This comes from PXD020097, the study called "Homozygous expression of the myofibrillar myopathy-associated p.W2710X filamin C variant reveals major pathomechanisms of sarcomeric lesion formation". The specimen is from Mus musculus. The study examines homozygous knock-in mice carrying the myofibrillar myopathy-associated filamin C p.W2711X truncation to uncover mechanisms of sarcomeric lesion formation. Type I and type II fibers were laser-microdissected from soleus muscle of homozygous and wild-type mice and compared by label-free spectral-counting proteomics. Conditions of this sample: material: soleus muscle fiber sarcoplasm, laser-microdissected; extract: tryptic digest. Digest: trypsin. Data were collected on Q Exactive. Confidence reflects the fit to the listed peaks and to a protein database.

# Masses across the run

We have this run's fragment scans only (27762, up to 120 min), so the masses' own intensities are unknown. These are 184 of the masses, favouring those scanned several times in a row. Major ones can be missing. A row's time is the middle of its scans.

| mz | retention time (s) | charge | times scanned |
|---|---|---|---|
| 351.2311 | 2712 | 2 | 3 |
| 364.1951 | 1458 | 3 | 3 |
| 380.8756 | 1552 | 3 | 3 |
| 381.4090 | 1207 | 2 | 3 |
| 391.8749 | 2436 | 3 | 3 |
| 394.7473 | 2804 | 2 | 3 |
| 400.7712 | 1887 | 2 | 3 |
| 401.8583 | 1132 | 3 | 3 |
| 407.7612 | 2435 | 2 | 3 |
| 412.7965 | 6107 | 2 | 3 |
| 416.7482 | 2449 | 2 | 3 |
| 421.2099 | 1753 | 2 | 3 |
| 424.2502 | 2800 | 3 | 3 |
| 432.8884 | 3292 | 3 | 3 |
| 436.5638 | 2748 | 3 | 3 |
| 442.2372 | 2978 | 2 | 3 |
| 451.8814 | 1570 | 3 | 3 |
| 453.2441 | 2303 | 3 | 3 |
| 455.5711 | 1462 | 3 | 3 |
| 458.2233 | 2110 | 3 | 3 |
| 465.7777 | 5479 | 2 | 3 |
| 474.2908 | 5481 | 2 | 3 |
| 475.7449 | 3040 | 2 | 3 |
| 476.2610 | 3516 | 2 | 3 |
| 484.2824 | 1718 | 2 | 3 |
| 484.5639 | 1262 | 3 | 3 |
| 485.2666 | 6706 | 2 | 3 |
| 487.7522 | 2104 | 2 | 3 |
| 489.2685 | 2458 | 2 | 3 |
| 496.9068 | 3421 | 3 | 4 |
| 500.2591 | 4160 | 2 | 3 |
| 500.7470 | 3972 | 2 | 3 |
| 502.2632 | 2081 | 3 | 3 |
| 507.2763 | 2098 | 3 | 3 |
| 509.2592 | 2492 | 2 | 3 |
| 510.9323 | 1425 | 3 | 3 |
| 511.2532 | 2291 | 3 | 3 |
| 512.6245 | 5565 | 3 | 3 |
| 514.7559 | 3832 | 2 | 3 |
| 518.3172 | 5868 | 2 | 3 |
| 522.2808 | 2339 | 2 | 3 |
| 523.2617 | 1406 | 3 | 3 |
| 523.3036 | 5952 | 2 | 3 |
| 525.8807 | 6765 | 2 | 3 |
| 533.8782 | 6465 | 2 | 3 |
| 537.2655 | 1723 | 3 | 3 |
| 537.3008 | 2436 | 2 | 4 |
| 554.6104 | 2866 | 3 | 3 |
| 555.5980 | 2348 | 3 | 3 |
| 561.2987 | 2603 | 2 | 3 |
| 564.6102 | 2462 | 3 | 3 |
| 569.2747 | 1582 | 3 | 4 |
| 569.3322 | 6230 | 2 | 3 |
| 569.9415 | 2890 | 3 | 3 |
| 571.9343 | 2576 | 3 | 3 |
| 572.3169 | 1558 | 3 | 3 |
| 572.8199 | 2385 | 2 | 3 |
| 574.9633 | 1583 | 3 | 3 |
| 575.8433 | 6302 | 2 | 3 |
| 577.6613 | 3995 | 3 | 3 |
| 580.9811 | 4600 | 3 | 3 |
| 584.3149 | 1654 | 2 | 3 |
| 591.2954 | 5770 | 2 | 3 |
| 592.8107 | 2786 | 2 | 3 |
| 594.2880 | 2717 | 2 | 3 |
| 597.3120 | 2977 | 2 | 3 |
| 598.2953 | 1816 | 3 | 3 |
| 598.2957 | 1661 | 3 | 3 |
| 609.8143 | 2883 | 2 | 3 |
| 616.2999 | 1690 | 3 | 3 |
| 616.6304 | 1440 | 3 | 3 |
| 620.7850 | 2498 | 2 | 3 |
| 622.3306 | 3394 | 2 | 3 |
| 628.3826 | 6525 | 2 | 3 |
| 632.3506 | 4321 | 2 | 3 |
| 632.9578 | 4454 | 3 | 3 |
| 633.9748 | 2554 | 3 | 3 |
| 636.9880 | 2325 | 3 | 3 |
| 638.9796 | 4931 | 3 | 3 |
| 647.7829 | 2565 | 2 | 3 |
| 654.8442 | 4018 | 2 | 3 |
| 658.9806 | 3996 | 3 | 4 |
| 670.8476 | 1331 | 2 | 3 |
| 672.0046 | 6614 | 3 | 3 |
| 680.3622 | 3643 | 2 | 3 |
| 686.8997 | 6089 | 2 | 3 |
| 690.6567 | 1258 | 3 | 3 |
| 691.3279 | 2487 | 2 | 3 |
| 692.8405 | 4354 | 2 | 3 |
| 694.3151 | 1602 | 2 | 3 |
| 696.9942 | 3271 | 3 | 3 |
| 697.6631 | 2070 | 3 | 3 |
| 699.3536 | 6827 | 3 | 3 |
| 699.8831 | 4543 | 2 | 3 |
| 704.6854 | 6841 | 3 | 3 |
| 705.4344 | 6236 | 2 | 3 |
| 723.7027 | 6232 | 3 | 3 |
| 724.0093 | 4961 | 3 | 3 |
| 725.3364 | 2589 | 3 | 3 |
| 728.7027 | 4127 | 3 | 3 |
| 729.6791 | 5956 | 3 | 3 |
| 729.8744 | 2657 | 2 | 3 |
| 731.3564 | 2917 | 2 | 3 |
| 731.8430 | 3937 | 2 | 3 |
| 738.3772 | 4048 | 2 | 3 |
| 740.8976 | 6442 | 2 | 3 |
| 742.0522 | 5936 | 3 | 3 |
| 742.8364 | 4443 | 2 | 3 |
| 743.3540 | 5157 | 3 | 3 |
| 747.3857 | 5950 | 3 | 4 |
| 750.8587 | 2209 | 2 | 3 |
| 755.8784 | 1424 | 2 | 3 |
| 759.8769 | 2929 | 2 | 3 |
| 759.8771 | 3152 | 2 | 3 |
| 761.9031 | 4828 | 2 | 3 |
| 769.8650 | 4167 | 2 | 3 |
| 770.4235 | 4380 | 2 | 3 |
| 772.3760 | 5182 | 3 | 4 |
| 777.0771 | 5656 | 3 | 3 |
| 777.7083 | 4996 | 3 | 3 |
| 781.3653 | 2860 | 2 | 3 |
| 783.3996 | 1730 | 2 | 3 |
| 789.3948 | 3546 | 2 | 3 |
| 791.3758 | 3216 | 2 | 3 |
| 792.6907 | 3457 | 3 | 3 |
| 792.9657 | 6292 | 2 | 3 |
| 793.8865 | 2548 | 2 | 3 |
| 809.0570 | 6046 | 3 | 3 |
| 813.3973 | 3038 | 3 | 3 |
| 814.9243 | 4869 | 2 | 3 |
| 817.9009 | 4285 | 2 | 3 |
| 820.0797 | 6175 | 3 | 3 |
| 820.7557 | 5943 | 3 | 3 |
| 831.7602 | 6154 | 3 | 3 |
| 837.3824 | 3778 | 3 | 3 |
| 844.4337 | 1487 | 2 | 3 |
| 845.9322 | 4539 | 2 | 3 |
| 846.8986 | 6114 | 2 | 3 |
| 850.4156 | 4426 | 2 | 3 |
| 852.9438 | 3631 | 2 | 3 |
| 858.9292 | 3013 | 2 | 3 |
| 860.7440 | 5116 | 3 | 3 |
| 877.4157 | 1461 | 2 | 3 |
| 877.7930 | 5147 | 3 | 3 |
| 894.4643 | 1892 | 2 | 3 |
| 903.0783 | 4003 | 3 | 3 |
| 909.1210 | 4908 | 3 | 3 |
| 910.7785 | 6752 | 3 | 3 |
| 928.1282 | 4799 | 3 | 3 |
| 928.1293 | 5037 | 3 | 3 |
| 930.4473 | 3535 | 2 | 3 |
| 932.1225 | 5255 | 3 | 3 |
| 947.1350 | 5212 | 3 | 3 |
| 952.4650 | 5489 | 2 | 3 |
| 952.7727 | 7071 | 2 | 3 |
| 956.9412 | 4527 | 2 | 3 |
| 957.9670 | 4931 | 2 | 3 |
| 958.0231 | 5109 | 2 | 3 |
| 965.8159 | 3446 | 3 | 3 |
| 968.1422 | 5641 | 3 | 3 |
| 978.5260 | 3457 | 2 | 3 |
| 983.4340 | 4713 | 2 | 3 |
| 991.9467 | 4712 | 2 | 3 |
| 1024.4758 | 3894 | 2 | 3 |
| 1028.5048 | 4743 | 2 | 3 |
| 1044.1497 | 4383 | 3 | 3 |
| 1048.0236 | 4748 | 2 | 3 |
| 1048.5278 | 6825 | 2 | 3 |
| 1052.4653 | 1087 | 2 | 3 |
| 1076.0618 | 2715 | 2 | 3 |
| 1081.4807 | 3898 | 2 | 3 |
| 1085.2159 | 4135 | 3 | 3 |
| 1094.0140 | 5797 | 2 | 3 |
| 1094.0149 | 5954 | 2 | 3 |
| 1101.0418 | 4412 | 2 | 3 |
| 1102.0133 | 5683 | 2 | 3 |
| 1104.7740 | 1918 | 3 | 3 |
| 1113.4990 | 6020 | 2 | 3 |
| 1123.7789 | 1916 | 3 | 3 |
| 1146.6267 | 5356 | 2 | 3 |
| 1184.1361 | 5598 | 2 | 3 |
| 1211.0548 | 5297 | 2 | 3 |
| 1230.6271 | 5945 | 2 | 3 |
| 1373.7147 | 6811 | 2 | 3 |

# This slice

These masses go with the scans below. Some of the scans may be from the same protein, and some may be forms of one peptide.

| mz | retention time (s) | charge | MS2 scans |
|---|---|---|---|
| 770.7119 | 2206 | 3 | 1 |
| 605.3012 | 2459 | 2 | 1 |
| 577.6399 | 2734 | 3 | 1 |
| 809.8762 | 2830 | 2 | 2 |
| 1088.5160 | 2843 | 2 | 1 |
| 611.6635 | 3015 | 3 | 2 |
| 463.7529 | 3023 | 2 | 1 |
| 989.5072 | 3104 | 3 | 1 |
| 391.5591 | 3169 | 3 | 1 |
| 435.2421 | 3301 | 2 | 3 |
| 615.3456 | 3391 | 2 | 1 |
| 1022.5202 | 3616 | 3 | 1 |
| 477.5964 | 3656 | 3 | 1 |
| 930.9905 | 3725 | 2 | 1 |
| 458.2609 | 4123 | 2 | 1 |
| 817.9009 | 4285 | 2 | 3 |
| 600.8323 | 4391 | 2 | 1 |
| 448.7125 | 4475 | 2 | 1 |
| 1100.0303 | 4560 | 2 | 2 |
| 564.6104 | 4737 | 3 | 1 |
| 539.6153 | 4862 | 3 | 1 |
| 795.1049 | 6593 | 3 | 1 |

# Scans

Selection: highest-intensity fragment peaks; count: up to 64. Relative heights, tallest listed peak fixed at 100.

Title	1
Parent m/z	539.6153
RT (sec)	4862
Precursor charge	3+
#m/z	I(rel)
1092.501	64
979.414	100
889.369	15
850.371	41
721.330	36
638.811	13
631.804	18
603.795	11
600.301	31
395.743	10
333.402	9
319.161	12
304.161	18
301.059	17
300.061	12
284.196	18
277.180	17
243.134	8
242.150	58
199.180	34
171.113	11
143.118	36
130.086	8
Fragment matches: y1-NH3 = 130.086; int. GL-CO = 143.118; int. GL = 171.113; b3 = 242.150; int. LE = 243.134; int. GLL = 284.196; y2 = 319.161; y10²⁺ = 631.804; y5 = 721.330; y6 = 850.371; y7 = 979.414; y8 = 1092.501
Peptide: AGLLGLLEEMRDD[Carbamidomethyl]K (60%); alternatively AGLLGLLEEMRD[Carbamidomethyl]DK (10%)

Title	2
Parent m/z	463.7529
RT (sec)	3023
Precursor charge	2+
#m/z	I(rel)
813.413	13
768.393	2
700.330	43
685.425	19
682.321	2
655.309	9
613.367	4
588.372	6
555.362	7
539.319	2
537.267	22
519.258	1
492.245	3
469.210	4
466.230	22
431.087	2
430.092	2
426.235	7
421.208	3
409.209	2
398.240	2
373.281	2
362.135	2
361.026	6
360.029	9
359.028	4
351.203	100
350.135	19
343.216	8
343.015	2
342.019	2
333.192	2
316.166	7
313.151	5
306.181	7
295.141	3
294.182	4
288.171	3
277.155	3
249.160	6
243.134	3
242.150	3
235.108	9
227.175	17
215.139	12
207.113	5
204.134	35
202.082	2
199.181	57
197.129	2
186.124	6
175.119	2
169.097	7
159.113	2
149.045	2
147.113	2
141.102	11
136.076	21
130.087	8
Fragment matches: immonium Y = 136.076; y1-H2O = 186.124; a2 = 199.181; y1 = 204.134; int. YA-CO = 207.113; b2 = 227.175; int. YA = 235.108; int. LY-CO = 249.160; int. LY = 277.155; y2-H2O = 333.192; int. YAD = 350.135; y2 = 351.203; y3 = 466.230; y4-H2O = 519.258; y4 = 537.267; y5-H2O = 682.321; y5 = 700.330; y6 = 813.413
Peptide: ILYADFK[Carbamidomethyl] (50%); alternatively ILYAD[Carbamidomethyl]FK (15%)

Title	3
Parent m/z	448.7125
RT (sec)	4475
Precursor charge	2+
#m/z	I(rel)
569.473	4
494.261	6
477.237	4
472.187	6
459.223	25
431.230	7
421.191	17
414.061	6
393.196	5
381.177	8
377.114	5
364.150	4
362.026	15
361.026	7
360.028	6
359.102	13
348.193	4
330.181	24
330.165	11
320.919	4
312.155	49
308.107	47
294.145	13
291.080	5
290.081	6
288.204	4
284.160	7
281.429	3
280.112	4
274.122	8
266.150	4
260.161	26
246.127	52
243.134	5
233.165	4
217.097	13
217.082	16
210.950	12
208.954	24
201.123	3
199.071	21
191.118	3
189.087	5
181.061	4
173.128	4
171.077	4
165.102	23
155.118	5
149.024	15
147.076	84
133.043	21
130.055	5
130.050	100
Fragment matches: y1-NH3 = 130.050; immonium C(cam) = 133.043; y1 = 147.076; int. SI-CO = 173.128; a2 = 189.087; b2-H2O = 199.071; int. SI = 201.123; b2 = 217.082; y2-NH3 = 243.134; int. C[Carbamidomethyl]I-CO = 246.127; y2 = 260.161; int. C[Carbamidomethyl]I = 274.122; int. FC[Carbamidomethyl]-CO = 280.112; int. FC[Carbamidomethyl] = 308.107; b3-H2O = 312.155; b3 = 330.165; int. SIF-H2O = 330.181; int. SIF = 348.193; int. IFC[Carbamidomethyl] = 421.191; b4-H2O = 459.223; b4 = 477.237
Peptide: ESIFC[Carbamidomethyl]IQ (95%)

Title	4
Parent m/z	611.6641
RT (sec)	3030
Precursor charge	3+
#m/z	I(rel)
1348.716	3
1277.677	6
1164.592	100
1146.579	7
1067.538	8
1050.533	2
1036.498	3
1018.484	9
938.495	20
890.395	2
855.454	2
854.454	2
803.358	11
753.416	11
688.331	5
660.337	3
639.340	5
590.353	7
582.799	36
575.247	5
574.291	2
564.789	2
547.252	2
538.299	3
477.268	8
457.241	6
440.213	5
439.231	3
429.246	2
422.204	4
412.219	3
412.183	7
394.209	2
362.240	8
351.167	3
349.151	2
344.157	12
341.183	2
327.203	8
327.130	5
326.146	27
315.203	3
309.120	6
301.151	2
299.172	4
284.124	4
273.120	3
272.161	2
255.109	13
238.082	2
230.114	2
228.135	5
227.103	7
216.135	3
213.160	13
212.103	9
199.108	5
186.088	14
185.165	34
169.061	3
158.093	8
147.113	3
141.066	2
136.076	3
Fragment matches: immonium Y = 136.076; y1 = 147.113; int. NA-CO = 158.093; a2 = 185.165; int. NA = 186.088; int. PE-CO = 199.108; int. ASA-H2O = 212.103; b2 = 213.160; int. SK = 216.135; int. PE = 227.103; int. LN = 228.135; int. ASA = 230.114; int. NAS-H2O = 255.109; int. SAI = 272.161; int. NAS = 273.120; int. PEG = 284.124; int. LNA = 299.172; b3 = 327.203; int. NASA = 344.157; int. GQY = 349.151; y3 = 362.240; int. PEGQ = 412.183; y4 = 477.268; b6-H2O = 538.299; y10-NH3²⁺ = 574.291; int. PEGQY = 575.247; y10²⁺ = 582.799; y5 = 590.353; y11²⁺ = 639.340; int. PEGQYI = 688.331; y6 = 753.416; y8 = 938.495; y9 = 1067.538; y10-H2O = 1146.579; y10 = 1164.592; y11 = 1277.677; y12 = 1348.716
Peptide: VLNASAIPEGQYIDSKK (99%)

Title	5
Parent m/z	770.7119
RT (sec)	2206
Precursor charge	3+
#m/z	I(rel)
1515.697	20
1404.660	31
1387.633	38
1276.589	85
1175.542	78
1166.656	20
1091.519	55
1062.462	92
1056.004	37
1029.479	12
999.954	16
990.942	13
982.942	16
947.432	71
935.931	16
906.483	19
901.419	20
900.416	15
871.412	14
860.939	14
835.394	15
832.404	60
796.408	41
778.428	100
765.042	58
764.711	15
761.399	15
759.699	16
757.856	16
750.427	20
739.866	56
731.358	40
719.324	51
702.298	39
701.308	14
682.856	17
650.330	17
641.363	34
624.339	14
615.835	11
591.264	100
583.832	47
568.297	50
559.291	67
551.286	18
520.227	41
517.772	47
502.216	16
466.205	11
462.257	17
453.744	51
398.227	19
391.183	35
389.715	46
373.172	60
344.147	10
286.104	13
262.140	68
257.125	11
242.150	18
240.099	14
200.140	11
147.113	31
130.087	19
Fragment matches: y1-NH3 = 130.087; y1 = 147.113; b2 = 200.140; int. LQ = 242.150; int. QQ = 257.125; y2 = 262.140; int. LDD = 344.147; y3-H2O = 373.172; b7²⁺ = 389.715; y3 = 391.183; b8²⁺ = 453.744; int. QEAH = 466.205; y4-H2O = 502.216; b9²⁺ = 517.772; y4 = 520.227; b10-H2O²⁺ = 559.291; b10²⁺ = 568.297; y5 = 591.264; b11-H2O²⁺ = 615.835; b6-NH3 = 624.339; b6 = 641.363; y6-H2O = 701.308; y6-NH3 = 702.298; y6 = 719.324; b13-NH3²⁺ = 731.358; b13²⁺ = 739.866; a7 = 750.427; y13-H2O²⁺ = 757.856; b7-NH3 = 761.399; prec-H2O³⁺ = 764.711; prec-NH3³⁺ = 765.042; b7 = 778.428; b14²⁺ = 796.408; y7 = 832.404; y14²⁺ = 835.394; b8 = 906.483; y8 = 947.432; y17-NH3²⁺ = 990.942; y18²⁺ = 1056.004; y9 = 1062.462; y19²⁺ = 1091.519; y10 = 1175.542; y11 = 1276.589; y12-NH3 = 1387.633; y12 = 1404.660; y13-NH3 = 1515.697
Peptide: KALQEAHQQTLDDLQAEEDK (99%)

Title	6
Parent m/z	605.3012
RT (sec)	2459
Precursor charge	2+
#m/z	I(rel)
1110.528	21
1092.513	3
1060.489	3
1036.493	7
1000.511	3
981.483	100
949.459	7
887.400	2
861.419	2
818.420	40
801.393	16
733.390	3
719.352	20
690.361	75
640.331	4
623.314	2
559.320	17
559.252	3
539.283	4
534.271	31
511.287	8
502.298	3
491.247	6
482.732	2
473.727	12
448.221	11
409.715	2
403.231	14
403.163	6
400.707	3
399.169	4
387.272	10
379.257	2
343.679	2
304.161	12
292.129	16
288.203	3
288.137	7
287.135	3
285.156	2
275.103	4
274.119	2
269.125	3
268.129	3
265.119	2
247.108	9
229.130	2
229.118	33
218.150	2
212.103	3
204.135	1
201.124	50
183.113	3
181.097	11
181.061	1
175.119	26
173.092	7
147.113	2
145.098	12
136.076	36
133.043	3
Fragment matches: immonium Y = 136.076; y1 = 175.119; a2 = 201.124; b2 = 229.118; int. QK[Formyl] = 285.156; y2-NH3 = 287.135; int. K[Formyl]M = 288.137; int. YQ = 292.129; y2 = 304.161; y6-H2O²⁺ = 400.707; y3 = 403.231; y6²⁺ = 409.715; int. YQK[Formyl] = 448.221; y7-NH3²⁺ = 482.732; y7²⁺ = 491.247; y4 = 534.271; y5 = 690.361; y6-NH3 = 801.393; y6 = 818.420; y7 = 981.483; y8-H2O = 1092.513; y8 = 1110.528
Peptide: VEYQK[Formyl]MVER (90%)

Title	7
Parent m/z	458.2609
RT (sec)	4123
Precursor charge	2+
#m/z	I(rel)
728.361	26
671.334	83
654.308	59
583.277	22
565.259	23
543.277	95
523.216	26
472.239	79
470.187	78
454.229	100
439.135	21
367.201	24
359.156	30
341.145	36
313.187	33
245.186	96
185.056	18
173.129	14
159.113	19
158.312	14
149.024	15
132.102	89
Fragment matches: y1 = 132.102; y2 = 245.186; int. LAQ = 313.187; b3-H2O = 341.145; b3 = 359.156; b4-H2O = 454.229; b4 = 472.239; b5 = 543.277; b6-NH3 = 654.308; b6 = 671.334
Peptide: DDKLAQLI (99%)

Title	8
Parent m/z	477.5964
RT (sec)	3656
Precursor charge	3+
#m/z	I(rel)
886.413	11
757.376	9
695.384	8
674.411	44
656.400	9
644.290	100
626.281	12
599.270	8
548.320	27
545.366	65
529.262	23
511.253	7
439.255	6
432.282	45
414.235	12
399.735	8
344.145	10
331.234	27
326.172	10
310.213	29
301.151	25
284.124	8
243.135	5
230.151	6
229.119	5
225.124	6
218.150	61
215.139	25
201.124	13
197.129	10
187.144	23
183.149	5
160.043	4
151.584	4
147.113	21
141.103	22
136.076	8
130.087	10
Fragment matches: y1-NH3 = 130.087; y1 = 147.113; int. LT-CO = 187.144; int. LT-H2O = 197.129; y2-NH3 = 201.124; int. LT = 215.139; y2 = 218.150; int. LE-H2O = 225.124; int. DI = 229.119; int. LE = 243.135; b2-NH3 = 284.124; b2 = 301.151; y3 = 331.234; int. DID = 344.145; b3 = 414.235; y4 = 432.282; b4-H2O = 511.253; b4 = 529.262; y5 = 545.366; b5-H2O = 626.281; b5 = 644.290; y6-H2O = 656.400; y6 = 674.411; b6 = 757.376; b7 = 886.413
Peptide: [Carbamidomethyl]-KDIDDLELTLAK (75%)

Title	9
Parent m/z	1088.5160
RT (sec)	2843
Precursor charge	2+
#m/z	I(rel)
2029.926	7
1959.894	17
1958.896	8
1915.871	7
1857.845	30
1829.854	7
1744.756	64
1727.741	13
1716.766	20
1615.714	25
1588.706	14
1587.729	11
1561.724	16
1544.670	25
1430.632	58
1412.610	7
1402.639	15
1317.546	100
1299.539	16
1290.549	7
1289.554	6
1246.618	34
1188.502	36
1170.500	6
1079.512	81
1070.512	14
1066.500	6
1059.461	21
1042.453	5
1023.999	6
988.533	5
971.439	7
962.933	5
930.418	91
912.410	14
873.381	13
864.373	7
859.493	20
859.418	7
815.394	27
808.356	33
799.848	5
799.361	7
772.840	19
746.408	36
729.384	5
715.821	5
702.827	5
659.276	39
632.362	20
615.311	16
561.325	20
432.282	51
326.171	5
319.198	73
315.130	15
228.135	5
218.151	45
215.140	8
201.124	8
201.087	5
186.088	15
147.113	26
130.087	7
Fragment matches: y1-NH3 = 130.087; y1 = 147.113; int. NA = 186.088; int. AE = 201.087; a2 = 201.124; int. LT = 215.140; y2 = 218.151; int. IN = 228.135; int. NAE = 315.130; y3 = 319.198; y4 = 432.282; y5 = 561.325; b5 = 615.311; y6 = 632.362; b11²⁺ = 659.276; b12²⁺ = 715.821; y7-NH3 = 729.384; y7 = 746.408; b13²⁺ = 772.840; b14-H2O²⁺ = 799.361; b14-NH3²⁺ = 799.848; b14²⁺ = 808.356; b7 = 815.394; y15²⁺ = 859.418; y8 = 859.493; b15-NH3²⁺ = 864.373; b8-H2O = 912.410; b8 = 930.418; b17-NH3²⁺ = 971.439; y9 = 988.533; y18²⁺ = 1023.999; b9 = 1059.461; prec-H2O²⁺ = 1079.512; b10-H2O = 1170.500; b10 = 1188.502; y11 = 1246.618; a11 = 1289.554; a11 M+1 = 1290.549; b11-H2O = 1299.539; b11 = 1317.546; a12 = 1402.639; b12-H2O = 1412.610; b12 = 1430.632; b13 = 1544.670; y14 = 1561.724; b14 = 1615.714; a15 = 1716.766; b15-NH3 = 1727.741; b15 = 1744.756; y16-NH3 = 1829.854; b16 = 1857.845; b17 = 1958.896; b17 M+1 = 1959.894; b18 = 2029.926
Peptide: EVTERAEDEEEINAELTAK (99%)

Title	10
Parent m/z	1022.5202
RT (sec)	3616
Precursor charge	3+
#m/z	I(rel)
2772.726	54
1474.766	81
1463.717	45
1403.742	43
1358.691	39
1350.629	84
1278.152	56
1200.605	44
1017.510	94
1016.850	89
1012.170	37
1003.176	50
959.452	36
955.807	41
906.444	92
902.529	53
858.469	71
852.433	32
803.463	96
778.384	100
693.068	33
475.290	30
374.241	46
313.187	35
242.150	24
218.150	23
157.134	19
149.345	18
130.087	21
Fragment matches: y1-NH3 = 130.087; a2 = 157.134; y2 = 218.150; int. LQ = 242.150; b3 = 313.187; y3 = 374.241; y4 = 475.290; b7 = 778.384; y7 = 803.463; y15²⁺ = 858.469; y8 = 902.529; b8 = 906.444; prec-NH3³⁺ = 1016.850; b12 = 1350.629; y12 = 1403.742; b13 = 1463.717; y13 = 1474.766
Peptide: ALQEAHQQTLDDLQAEEDKVNTLTK[Formyl]AK (40%)

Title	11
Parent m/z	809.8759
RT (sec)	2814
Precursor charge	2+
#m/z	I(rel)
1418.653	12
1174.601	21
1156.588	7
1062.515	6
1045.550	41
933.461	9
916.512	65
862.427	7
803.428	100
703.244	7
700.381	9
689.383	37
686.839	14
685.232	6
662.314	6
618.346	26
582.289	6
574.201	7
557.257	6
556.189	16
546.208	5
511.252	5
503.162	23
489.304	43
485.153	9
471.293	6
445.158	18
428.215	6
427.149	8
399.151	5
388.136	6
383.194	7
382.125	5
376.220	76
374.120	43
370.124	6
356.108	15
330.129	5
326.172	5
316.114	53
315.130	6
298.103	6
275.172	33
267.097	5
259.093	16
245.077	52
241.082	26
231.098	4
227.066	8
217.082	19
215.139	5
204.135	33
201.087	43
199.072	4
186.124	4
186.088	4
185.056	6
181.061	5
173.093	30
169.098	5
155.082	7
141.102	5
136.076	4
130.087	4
Fragment matches: none made
Peptide: unidentified

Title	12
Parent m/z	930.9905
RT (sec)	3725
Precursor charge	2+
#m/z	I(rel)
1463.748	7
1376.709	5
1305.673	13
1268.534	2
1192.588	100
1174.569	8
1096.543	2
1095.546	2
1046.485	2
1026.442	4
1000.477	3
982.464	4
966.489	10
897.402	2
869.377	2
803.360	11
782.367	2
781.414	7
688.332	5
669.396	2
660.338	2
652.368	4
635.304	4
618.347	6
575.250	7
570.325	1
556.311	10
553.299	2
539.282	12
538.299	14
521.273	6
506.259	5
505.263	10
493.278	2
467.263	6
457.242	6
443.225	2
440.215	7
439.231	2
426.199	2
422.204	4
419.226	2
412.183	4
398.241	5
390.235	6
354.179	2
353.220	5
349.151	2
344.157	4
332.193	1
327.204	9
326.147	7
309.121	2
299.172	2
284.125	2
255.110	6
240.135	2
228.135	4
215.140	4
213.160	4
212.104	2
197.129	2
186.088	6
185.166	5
Against scan 4, the neutral mass is about 28.00 Da heavier. The peaks in common include scan 4's b2 and b3. Shifted by that mass: scan 4's y3 to 390.235, y4 to 505.263, y5 to 618.347, y6 to 781.414, y8 to 966.489.
Fragment matches: a2 = 185.166; int. NA = 186.088; b2 = 213.160; int. LN = 228.135; int. PEG = 284.125; int. LNA = 299.172; b3 = 327.204; int. NASA = 344.157; int. GQY = 349.151; y3 = 390.235; b4 = 398.241; int. PEGQ = 412.183; b5-H2O = 467.263; y4 = 505.263; b6-H2O = 538.299; b6-NH3 = 539.282; b6 = 556.311; int. PEGQY = 575.250; y5 = 618.347; b7-NH3 = 652.368; b7 = 669.396; int. PEGQYI = 688.332; y6 = 781.414; y8 = 966.489; y10-H2O = 1174.569; y10 = 1192.588; y11 = 1305.673; y12 = 1376.709; y13 = 1463.748
Peptide: VLNASAIPEGQYIDSK[Formyl]K (85%); alternatively VLNASAIPEGQYIDSKK[Formyl] (5%)

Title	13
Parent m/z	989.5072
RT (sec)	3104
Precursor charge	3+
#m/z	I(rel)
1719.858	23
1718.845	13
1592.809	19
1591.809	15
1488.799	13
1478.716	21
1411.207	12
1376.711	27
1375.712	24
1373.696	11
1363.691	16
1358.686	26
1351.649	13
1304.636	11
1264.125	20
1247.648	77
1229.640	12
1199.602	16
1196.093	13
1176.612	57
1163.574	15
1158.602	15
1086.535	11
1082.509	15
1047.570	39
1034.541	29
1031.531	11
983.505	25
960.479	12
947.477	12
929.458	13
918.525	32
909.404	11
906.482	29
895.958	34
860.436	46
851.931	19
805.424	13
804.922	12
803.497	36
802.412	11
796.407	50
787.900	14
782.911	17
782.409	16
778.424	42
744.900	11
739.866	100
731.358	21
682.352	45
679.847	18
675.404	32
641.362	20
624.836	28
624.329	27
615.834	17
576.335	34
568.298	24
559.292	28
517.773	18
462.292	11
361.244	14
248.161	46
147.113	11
Relative to scan 5, this peptide measures about 656.39 Da heavier. The peaks in common include scan 5's b6, b7, b8, b9²⁺, b10²⁺, b13²⁺, b14²⁺ and y1. Moved by the same mass: that scan's y2 to 918.525 (y8 here), y3 to 1047.570 (y9 here), y4 to 1176.612 (y10 here), y5 to 1247.648 (y11 here), y6 to 1375.712 (y12 here).
Fragment matches: y1 = 147.113; y2 = 248.161; y3 = 361.244; y4 = 462.292; b9²⁺ = 517.773; b10-H2O²⁺ = 559.292; b10²⁺ = 568.298; y5 = 576.335; b11-H2O²⁺ = 615.834; y11²⁺ = 624.329; b11²⁺ = 624.836; b6 = 641.362; y6 = 675.404; y12-NH3²⁺ = 679.847; b12²⁺ = 682.352; b13-NH3²⁺ = 731.358; b13²⁺ = 739.866; y13²⁺ = 744.900; b7 = 778.424; b14-NH3²⁺ = 787.900; b14²⁺ = 796.407; y14²⁺ = 802.412; y7 = 803.497; b15-NH3²⁺ = 851.931; b15²⁺ = 860.436; b16²⁺ = 895.958; b8 = 906.482; y8 = 918.525; b17²⁺ = 960.479; prec-H2O³⁺ = 983.505; b9 = 1034.541; y9 = 1047.570; b19²⁺ = 1082.509; y19-NH3²⁺ = 1086.535; y10-H2O = 1158.602; y20²⁺ = 1163.574; y10 = 1176.612; b21²⁺ = 1196.093; y11-H2O = 1229.640; y11 = 1247.648; y12-NH3 = 1358.686; b12 = 1363.691; y12 = 1375.712; y12 M+1 = 1376.711; y25-NH3²⁺ = 1411.207; b13 = 1478.716; y13 = 1488.799; b14 = 1591.809; b14 M+1 = 1592.809; y15 = 1718.845; b15 = 1719.858
Peptide: KALQEAHQQTLDDLQAEEDKVNTLTK (99%)

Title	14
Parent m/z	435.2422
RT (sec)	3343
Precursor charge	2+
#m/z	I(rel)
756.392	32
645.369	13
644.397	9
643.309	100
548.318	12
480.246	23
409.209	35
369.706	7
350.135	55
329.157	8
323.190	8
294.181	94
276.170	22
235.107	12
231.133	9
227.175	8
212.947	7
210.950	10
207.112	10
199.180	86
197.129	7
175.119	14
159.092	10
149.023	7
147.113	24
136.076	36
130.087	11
Fragment matches: y1-NH3 = 130.087; immonium Y = 136.076; y1 = 147.113; a2 = 199.180; int. YA-CO = 207.112; b2 = 227.175; int. YA = 235.107; y2-H2O = 276.170; y2 = 294.181; int. YAD = 350.135; y3 = 409.209; y4 = 480.246; y5 = 643.309; y6 = 756.392
Peptide: ILYADFK (99%)

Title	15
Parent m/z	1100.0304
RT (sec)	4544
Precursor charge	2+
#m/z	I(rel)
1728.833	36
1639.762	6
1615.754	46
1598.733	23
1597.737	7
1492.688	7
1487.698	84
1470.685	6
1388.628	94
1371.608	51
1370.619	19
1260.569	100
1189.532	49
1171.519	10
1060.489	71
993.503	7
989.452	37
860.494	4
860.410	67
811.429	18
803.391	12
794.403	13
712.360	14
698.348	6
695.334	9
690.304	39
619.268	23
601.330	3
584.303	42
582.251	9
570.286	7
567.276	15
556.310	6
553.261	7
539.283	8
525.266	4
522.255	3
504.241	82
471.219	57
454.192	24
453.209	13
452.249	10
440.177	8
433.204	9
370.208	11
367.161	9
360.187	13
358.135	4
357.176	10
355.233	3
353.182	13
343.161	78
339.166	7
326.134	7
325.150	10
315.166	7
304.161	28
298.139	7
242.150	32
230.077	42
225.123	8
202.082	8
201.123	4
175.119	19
Fragment matches: y1 = 175.119; a2 = 202.082; b2 = 230.077; int. LQ = 242.150; y2 = 304.161; a3 = 315.166; b3-H2O = 325.150; b3-NH3 = 326.134; b3 = 343.161; int. LQL = 355.233; int. DLQ = 357.176; int. QLQ = 370.208; y3 = 433.204; b4-H2O = 453.209; b4-NH3 = 454.192; b4 = 471.219; y4 = 504.241; a5 = 556.310; b5-NH3 = 567.276; b5 = 584.303; y5 = 619.268; y6 = 690.304; b6-NH3 = 695.334; b6 = 712.360; b7-NH3 = 794.403; y7 = 803.391; b7 = 811.429; y8 = 860.410; y9 = 989.452; b9-NH3 = 993.503; y10 = 1060.489; y11-H2O = 1171.519; y11 = 1189.532; y12 = 1260.569; y13-H2O = 1370.619; y13-NH3 = 1371.608; y13 = 1388.628; y14 = 1487.698; y15-H2O = 1597.737; y15-NH3 = 1598.733; y15 = 1615.754; y16 = 1728.833
Peptide: NDLQLQVQAEAEGLADAEER (99%)

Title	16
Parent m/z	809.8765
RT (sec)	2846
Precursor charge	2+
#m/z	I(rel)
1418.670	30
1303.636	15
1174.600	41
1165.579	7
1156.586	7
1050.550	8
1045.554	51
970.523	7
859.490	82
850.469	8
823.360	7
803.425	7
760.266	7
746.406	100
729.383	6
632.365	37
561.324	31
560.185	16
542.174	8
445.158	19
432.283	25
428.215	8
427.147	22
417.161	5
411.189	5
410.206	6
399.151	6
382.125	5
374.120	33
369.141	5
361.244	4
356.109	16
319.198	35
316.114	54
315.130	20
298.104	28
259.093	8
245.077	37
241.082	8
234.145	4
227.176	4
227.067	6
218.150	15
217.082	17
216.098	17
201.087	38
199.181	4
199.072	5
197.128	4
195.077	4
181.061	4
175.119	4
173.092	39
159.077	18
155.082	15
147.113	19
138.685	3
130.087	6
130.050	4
Against scan 9, this peptide measures about 557.28 Da lighter. Recurring here: that scan's y1, y2, y3, y4, y5, y6, y7 and y8. Moved by the same mass: that scan's b11 to 760.266 (b6 here).
Fragment matches: y1-NH3 = 130.087; y1 = 147.113; a2 = 173.092; b2 = 201.087; int. ED-CO = 217.082; y2 = 218.150; int. ED-H2O = 227.067; int. EE-H2O = 241.082; int. ED = 245.077; int. EE = 259.093; b3-H2O = 298.104; int. NAE = 315.130; b3 = 316.114; y3 = 319.198; int. EDE-H2O = 356.109; int. EDE = 374.120; a4 = 417.161; b4-H2O = 427.147; int. INAE = 428.215; y4 = 432.283; b4 = 445.158; int. DEEE[Carbamidomethyl] = 560.185; y5 = 561.324; y6 = 632.365; y7-NH3 = 729.383; y7 = 746.406; b6 = 760.266; y8 = 859.490; y9 = 1045.554; y10-H2O = 1156.586; y10 = 1174.600; y11 = 1303.636; y12 = 1418.670
Peptide: AEDEEE[Carbamidomethyl]INAELTAK (75%); alternatively AEDEE[Carbamidomethyl]EINAELTAK (15%)

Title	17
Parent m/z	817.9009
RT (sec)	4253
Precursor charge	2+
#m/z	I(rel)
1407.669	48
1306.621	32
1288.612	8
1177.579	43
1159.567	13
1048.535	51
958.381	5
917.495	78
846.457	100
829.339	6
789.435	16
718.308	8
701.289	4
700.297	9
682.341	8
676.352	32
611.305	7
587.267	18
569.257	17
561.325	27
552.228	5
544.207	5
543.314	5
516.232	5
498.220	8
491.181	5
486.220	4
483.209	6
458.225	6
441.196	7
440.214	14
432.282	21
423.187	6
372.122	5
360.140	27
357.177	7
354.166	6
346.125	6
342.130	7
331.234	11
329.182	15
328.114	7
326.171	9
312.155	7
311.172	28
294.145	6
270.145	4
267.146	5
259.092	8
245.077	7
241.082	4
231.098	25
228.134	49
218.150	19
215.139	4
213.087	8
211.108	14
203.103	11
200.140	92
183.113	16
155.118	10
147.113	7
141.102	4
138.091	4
Fragment matches: y1 = 147.113; a2 = 200.140; int. TE-CO = 203.103; b2-NH3 = 211.108; int. TE-H2O = 213.087; int. LT = 215.139; y2 = 218.150; b2 = 228.134; int. TE = 231.098; int. EE-H2O = 241.082; int. DE = 245.077; int. EE = 259.092; b3-H2O = 311.172; b3-NH3 = 312.155; int. DET-H2O = 328.114; b3 = 329.182; y3 = 331.234; int. TEE-H2O = 342.130; int. DET = 346.125; int. AGLD = 357.177; int. TEE = 360.140; y4 = 432.282; b4-H2O = 440.214; b4-NH3 = 441.196; b4 = 458.225; int. TEEM = 491.181; y5-H2O = 543.314; y5 = 561.325; b5-H2O = 569.257; b5 = 587.267; y6 = 676.352; b6-H2O = 700.297; b6 = 718.308; y7 = 789.435; b8-NH3 = 829.339; y8 = 846.457; y9 = 917.495; y10 = 1048.535; y11-H2O = 1159.567; y11 = 1177.579; y12-H2O = 1288.612; y12 = 1306.621; y13 = 1407.669
Peptide: NLTEEMAGLDETIAK (99%)

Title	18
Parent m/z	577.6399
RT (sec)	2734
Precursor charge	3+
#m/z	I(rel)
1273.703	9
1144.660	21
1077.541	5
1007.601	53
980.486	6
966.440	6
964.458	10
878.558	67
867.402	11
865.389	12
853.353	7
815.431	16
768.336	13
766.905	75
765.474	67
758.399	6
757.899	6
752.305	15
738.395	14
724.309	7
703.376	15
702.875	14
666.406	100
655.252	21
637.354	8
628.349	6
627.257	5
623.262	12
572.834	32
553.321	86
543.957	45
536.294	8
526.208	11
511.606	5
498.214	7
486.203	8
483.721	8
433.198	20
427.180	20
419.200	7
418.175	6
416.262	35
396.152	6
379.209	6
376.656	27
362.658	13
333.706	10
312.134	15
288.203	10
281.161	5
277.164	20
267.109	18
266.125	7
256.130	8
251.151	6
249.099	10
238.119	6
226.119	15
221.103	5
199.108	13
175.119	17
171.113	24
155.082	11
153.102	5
Fragment matches: int. PG = 155.082; a2 = 171.113; y1 = 175.119; b2 = 199.108; int. PGA = 226.119; b3-H2O = 238.119; int. EH-H2O = 249.099; int. LH = 251.151; b3 = 256.130; int. HQ = 266.125; int. EH = 267.109; y4²⁺ = 277.164; y2 = 288.203; y5²⁺ = 333.706; b7²⁺ = 362.658; int. LHQ = 379.209; int. EHE = 396.152; y3 = 416.262; b8-H2O²⁺ = 418.175; b8²⁺ = 427.180; b9²⁺ = 483.721; int. PGAME = 486.203; y13³⁺ = 511.606; y4-NH3 = 536.294; y14³⁺ = 543.957; y4 = 553.321; y9²⁺ = 572.834; int. PGAMEH = 623.262; y10-H2O²⁺ = 628.349; y10²⁺ = 637.354; y5 = 666.406; y11²⁺ = 702.875; y11²⁺ M+1 = 703.376; b7 = 724.309; y12²⁺ = 738.395; y13-H2O²⁺ = 757.899; y13-H2O²⁺ M+1 = 758.399; y6 = 765.474; y13²⁺ = 766.905; y14²⁺ = 815.431; b8 = 853.353; y7 = 878.558; b9 = 966.440; y8 = 1007.601; y9 = 1144.660; y10 = 1273.703
Peptide: TPGAMEHELVLHQLR (99%)

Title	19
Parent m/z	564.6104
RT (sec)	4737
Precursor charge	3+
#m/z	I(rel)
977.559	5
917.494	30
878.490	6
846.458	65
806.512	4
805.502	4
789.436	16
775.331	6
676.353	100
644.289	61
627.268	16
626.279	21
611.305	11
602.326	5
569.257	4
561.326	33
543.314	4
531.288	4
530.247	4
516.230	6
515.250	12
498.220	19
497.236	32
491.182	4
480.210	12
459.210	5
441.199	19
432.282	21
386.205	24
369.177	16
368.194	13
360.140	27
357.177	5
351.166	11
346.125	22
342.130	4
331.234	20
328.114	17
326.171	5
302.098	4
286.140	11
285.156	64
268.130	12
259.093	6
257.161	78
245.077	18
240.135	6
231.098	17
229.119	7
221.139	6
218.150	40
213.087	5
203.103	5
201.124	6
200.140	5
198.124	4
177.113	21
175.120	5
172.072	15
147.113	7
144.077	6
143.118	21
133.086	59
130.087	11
Compared with scan 17, the neutral mass is about 57.02 Da heavier. Recurring here: that scan's y2, y3, y4, y5, y6, y7, y8 and y9. Shifted by that mass: that scan's b2 to 285.156, b3 to 386.205, b4 to 515.250, b5 to 644.289, b6 to 775.331.
Fragment matches: y1-NH3 = 130.087; a1 = 144.077; y1 = 147.113; b1 = 172.072; y2-H2O = 200.140; y2-NH3 = 201.124; int. TE-CO = 203.103; int. TE-H2O = 213.087; y2 = 218.150; int. LD = 229.119; int. TE = 231.098; int. DE = 245.077; a2 = 257.161; int. EE = 259.093; b2-NH3 = 268.130; b2 = 285.156; int. GLD = 286.140; int. DET-H2O = 328.114; y3 = 331.234; int. TEE-H2O = 342.130; int. DET = 346.125; int. AGLD = 357.177; int. TEE = 360.140; b3-H2O = 368.194; b3-NH3 = 369.177; b3 = 386.205; y4 = 432.282; int. LDET = 459.210; int. TEEM = 491.182; b4-H2O = 497.236; b4-NH3 = 498.220; b4 = 515.250; y5-H2O = 543.314; y5 = 561.326; b5-H2O = 626.279; b5-NH3 = 627.268; b5 = 644.289; y6 = 676.353; b6 = 775.331; y7 = 789.436; y8 = 846.458; y9 = 917.494
Peptide: [Carbamidomethyl]-NLTEEMAGLDETIAK (90%)

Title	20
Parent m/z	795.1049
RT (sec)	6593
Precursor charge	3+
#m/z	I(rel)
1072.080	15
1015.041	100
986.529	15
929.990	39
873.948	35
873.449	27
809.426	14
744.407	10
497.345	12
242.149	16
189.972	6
Fragment matches: b3 = 242.149; y12²⁺ = 744.407; y14²⁺ = 873.449; y14²⁺ M+1 = 873.948; y15²⁺ = 929.990; y16²⁺ = 986.529; y17²⁺ = 1015.041
Peptide: AGLLGLLEEMRDDK[Formyl]LAQLITR (30%)

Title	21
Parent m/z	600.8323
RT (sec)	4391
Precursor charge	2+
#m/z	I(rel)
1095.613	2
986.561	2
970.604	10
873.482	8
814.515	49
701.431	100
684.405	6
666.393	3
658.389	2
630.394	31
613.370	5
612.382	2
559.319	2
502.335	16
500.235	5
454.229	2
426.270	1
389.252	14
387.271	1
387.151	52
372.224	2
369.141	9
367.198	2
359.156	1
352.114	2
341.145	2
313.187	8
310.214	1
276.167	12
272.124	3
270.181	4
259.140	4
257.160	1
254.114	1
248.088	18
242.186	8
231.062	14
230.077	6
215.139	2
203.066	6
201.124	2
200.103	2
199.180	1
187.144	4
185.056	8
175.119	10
Fragment matches: y1 = 175.119; int. IT-CO = 187.144; int. AQ = 200.103; a2 = 203.066; int. IT = 215.139; b2 = 231.062; int. K[Formyl]L-CO = 242.186; y2-NH3 = 259.140; int. K[Formyl]L = 270.181; int. DK[Formyl] = 272.124; y2 = 276.167; int. LAQ = 313.187; a3 = 359.156; b3-H2O = 369.141; y3-NH3 = 372.224; b3 = 387.151; y3 = 389.252; int. LAQL = 426.270; b4 = 500.235; y4 = 502.335; y5-H2O = 612.382; y5-NH3 = 613.370; y5 = 630.394; y6-NH3 = 684.405; y6 = 701.431; y7 = 814.515; y8 = 970.604
Peptide: DDK[Formyl]LAQLITR (90%)

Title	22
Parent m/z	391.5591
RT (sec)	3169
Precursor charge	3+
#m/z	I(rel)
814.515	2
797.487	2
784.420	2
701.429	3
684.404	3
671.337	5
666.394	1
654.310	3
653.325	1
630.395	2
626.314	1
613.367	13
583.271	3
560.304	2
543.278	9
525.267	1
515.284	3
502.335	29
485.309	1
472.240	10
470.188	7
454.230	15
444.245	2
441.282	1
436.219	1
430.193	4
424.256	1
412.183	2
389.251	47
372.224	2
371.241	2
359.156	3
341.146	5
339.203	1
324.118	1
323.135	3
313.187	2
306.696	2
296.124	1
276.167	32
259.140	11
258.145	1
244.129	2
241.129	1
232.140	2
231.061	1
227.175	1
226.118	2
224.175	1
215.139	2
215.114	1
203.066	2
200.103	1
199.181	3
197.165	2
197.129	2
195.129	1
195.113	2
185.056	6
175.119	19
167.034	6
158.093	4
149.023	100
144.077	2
Against scan 21, the neutral mass is about 27.99 Da lighter. Shared peaks include scan 21's b2, y1, y2, y3, y4, y5, y6 and y7. Moved by the same mass: that scan's b3 to 359.156, b4 to 472.240.
Fragment matches: y1-NH3 = 158.093; y1 = 175.119; y3²⁺ = 195.129; int. IT-H2O = 197.129; int. LI-CO = 199.181; int. AQ = 200.103; a2 = 203.066; int. IT = 215.139; int. LI = 227.175; b2 = 231.061; int. DK = 244.129; y2-NH3 = 259.140; y2 = 276.167; y5-H2O²⁺ = 306.696; int. LAQ = 313.187; b3-H2O = 341.146; b3 = 359.156; y3-H2O = 371.241; y3-NH3 = 372.224; y3 = 389.251; int. KLAQ = 441.282; a4 = 444.245; b4-H2O = 454.230; b4 = 472.240; y4-NH3 = 485.309; y4 = 502.335; a5 = 515.284; b5-H2O = 525.267; b5 = 543.278; y5-NH3 = 613.367; y5 = 630.395; b6-H2O = 653.325; b6-NH3 = 654.310; b6 = 671.337; y6-NH3 = 684.404; y6 = 701.429; b7 = 784.420; y7-NH3 = 797.487; y7 = 814.515
Peptide: DDKLAQLITR (99%)

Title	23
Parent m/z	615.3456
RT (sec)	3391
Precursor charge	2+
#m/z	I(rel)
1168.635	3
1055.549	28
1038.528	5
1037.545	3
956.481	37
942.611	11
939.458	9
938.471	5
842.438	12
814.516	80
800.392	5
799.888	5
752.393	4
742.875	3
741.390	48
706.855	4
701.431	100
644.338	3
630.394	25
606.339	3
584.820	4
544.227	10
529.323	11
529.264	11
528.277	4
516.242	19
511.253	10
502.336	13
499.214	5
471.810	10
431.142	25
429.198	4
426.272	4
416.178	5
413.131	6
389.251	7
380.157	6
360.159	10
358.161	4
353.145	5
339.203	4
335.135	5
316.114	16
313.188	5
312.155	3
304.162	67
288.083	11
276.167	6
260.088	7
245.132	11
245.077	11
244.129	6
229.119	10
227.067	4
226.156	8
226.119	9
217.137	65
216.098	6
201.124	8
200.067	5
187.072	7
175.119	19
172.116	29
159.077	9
Against scan 22, this peptide measures about 57.02 Da heavier. The peaks in common include scan 22's y1, y2, y3, y4, y5, y6 and y7. Shifted by that mass: scan 22's b2 to 288.083, b3 to 416.178, b4 to 529.264.
Fragment matches: y1 = 175.119; a2 = 260.088; y2 = 276.167; b2 = 288.083; int. LAQ = 313.188; y3 = 389.251; b3 = 416.178; int. LAQL = 426.272; y8²⁺ = 471.810; y4 = 502.336; b4-H2O = 511.253; b4 = 529.264; y9²⁺ = 529.323; prec-H2O²⁺ = 606.339; y5 = 630.394; y6 = 701.431; y7 = 814.516; y8 = 942.611
Peptide: [Carbamidomethyl]-DDKLAQLITR (80%); alternatively D[Carbamidomethyl]DKLAQLITR (10%)

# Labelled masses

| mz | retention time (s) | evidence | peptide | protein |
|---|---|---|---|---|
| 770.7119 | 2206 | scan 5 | KALQEAHQQTLDDLQAEEDK | Myh2 (or a close relative) |
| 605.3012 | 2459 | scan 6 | VEYQK[Formyl]MVER | Myh2 (or a close relative) |
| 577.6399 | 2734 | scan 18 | TPGAMEHELVLHQLR | Myh2 (or a close relative) |
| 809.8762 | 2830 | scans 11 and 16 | AEDEEE[Carbamidomethyl]INAELTAK (site uncertain) | Myh2 (or a close relative) |
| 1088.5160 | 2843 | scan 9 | EVTERAEDEEEINAELTAK | Myh2 (or a close relative) |
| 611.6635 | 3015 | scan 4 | VLNASAIPEGQYIDSKK | Myh2 |
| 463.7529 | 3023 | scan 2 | ILYADFK[Carbamidomethyl] (uncertain) | Myh2 (or a close relative), if the peptide is right |
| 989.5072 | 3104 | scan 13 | KALQEAHQQTLDDLQAEEDKVNTLTK | Myh2 (or a close relative) |
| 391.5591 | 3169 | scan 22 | DDKLAQLITR | Myh2 (or a close relative) |
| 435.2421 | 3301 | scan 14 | ILYADFK | Myh2 (or a close relative) |
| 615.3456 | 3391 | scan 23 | [Carbamidomethyl]-DDKLAQLITR (site uncertain) | Myh2 (or a close relative) |
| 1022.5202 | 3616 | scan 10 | ALQEAHQQTLDDLQAEEDKVNTLTK[Formyl]AK (only a guess) | Myh2 (or a close relative), if the peptide is right |
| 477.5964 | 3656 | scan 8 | [Carbamidomethyl]-KDIDDLELTLAK (uncertain) | Myh2 (or a close relative), if the peptide is right |
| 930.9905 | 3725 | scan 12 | VLNASAIPEGQYIDSK[Formyl]K (site uncertain) | Myh2 |
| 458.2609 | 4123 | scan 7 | DDKLAQLI | Myh2 (or a close relative) |
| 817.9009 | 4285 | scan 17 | NLTEEMAGLDETIAK | Myh2 (or a close relative) |
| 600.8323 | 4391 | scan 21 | DDK[Formyl]LAQLITR | Myh2 (or a close relative) |
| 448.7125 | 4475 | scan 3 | ESIFC[Carbamidomethyl]IQ | Myh2 (or a close relative) |
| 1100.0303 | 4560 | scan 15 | NDLQLQVQAEAEGLADAEER | Myh2 |
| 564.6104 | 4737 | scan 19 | [Carbamidomethyl]-NLTEEMAGLDETIAK | Myh2 (or a close relative) |
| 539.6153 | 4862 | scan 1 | AGLLGLLEEMRDD[Carbamidomethyl]K (uncertain) | Myh2 (or a close relative), if the peptide is right |
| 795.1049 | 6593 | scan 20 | AGLLGLLEEMRDDK[Formyl]LAQLITR (only a guess) | Myh2 (or a close relative), if the peptide is right |

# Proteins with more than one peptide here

- Scans 3, 4, 5, 6, 7, 9, 12, 13, 14, 15, 16, 17, 18, 19, 21, 22 and 23: 13 peptides of Myosin-2 (Myh2, G3UW82). These scans cover residues 687-701, 720-726, 731-747, 785-794, 806-814, 816-822, 892-911, 928-946, 984-998 and 1004-1029 of its 1942 residues. 11 of the peptides could also come from a close relative. Scans 1, 2, 8, 10 and 20 may belong here too.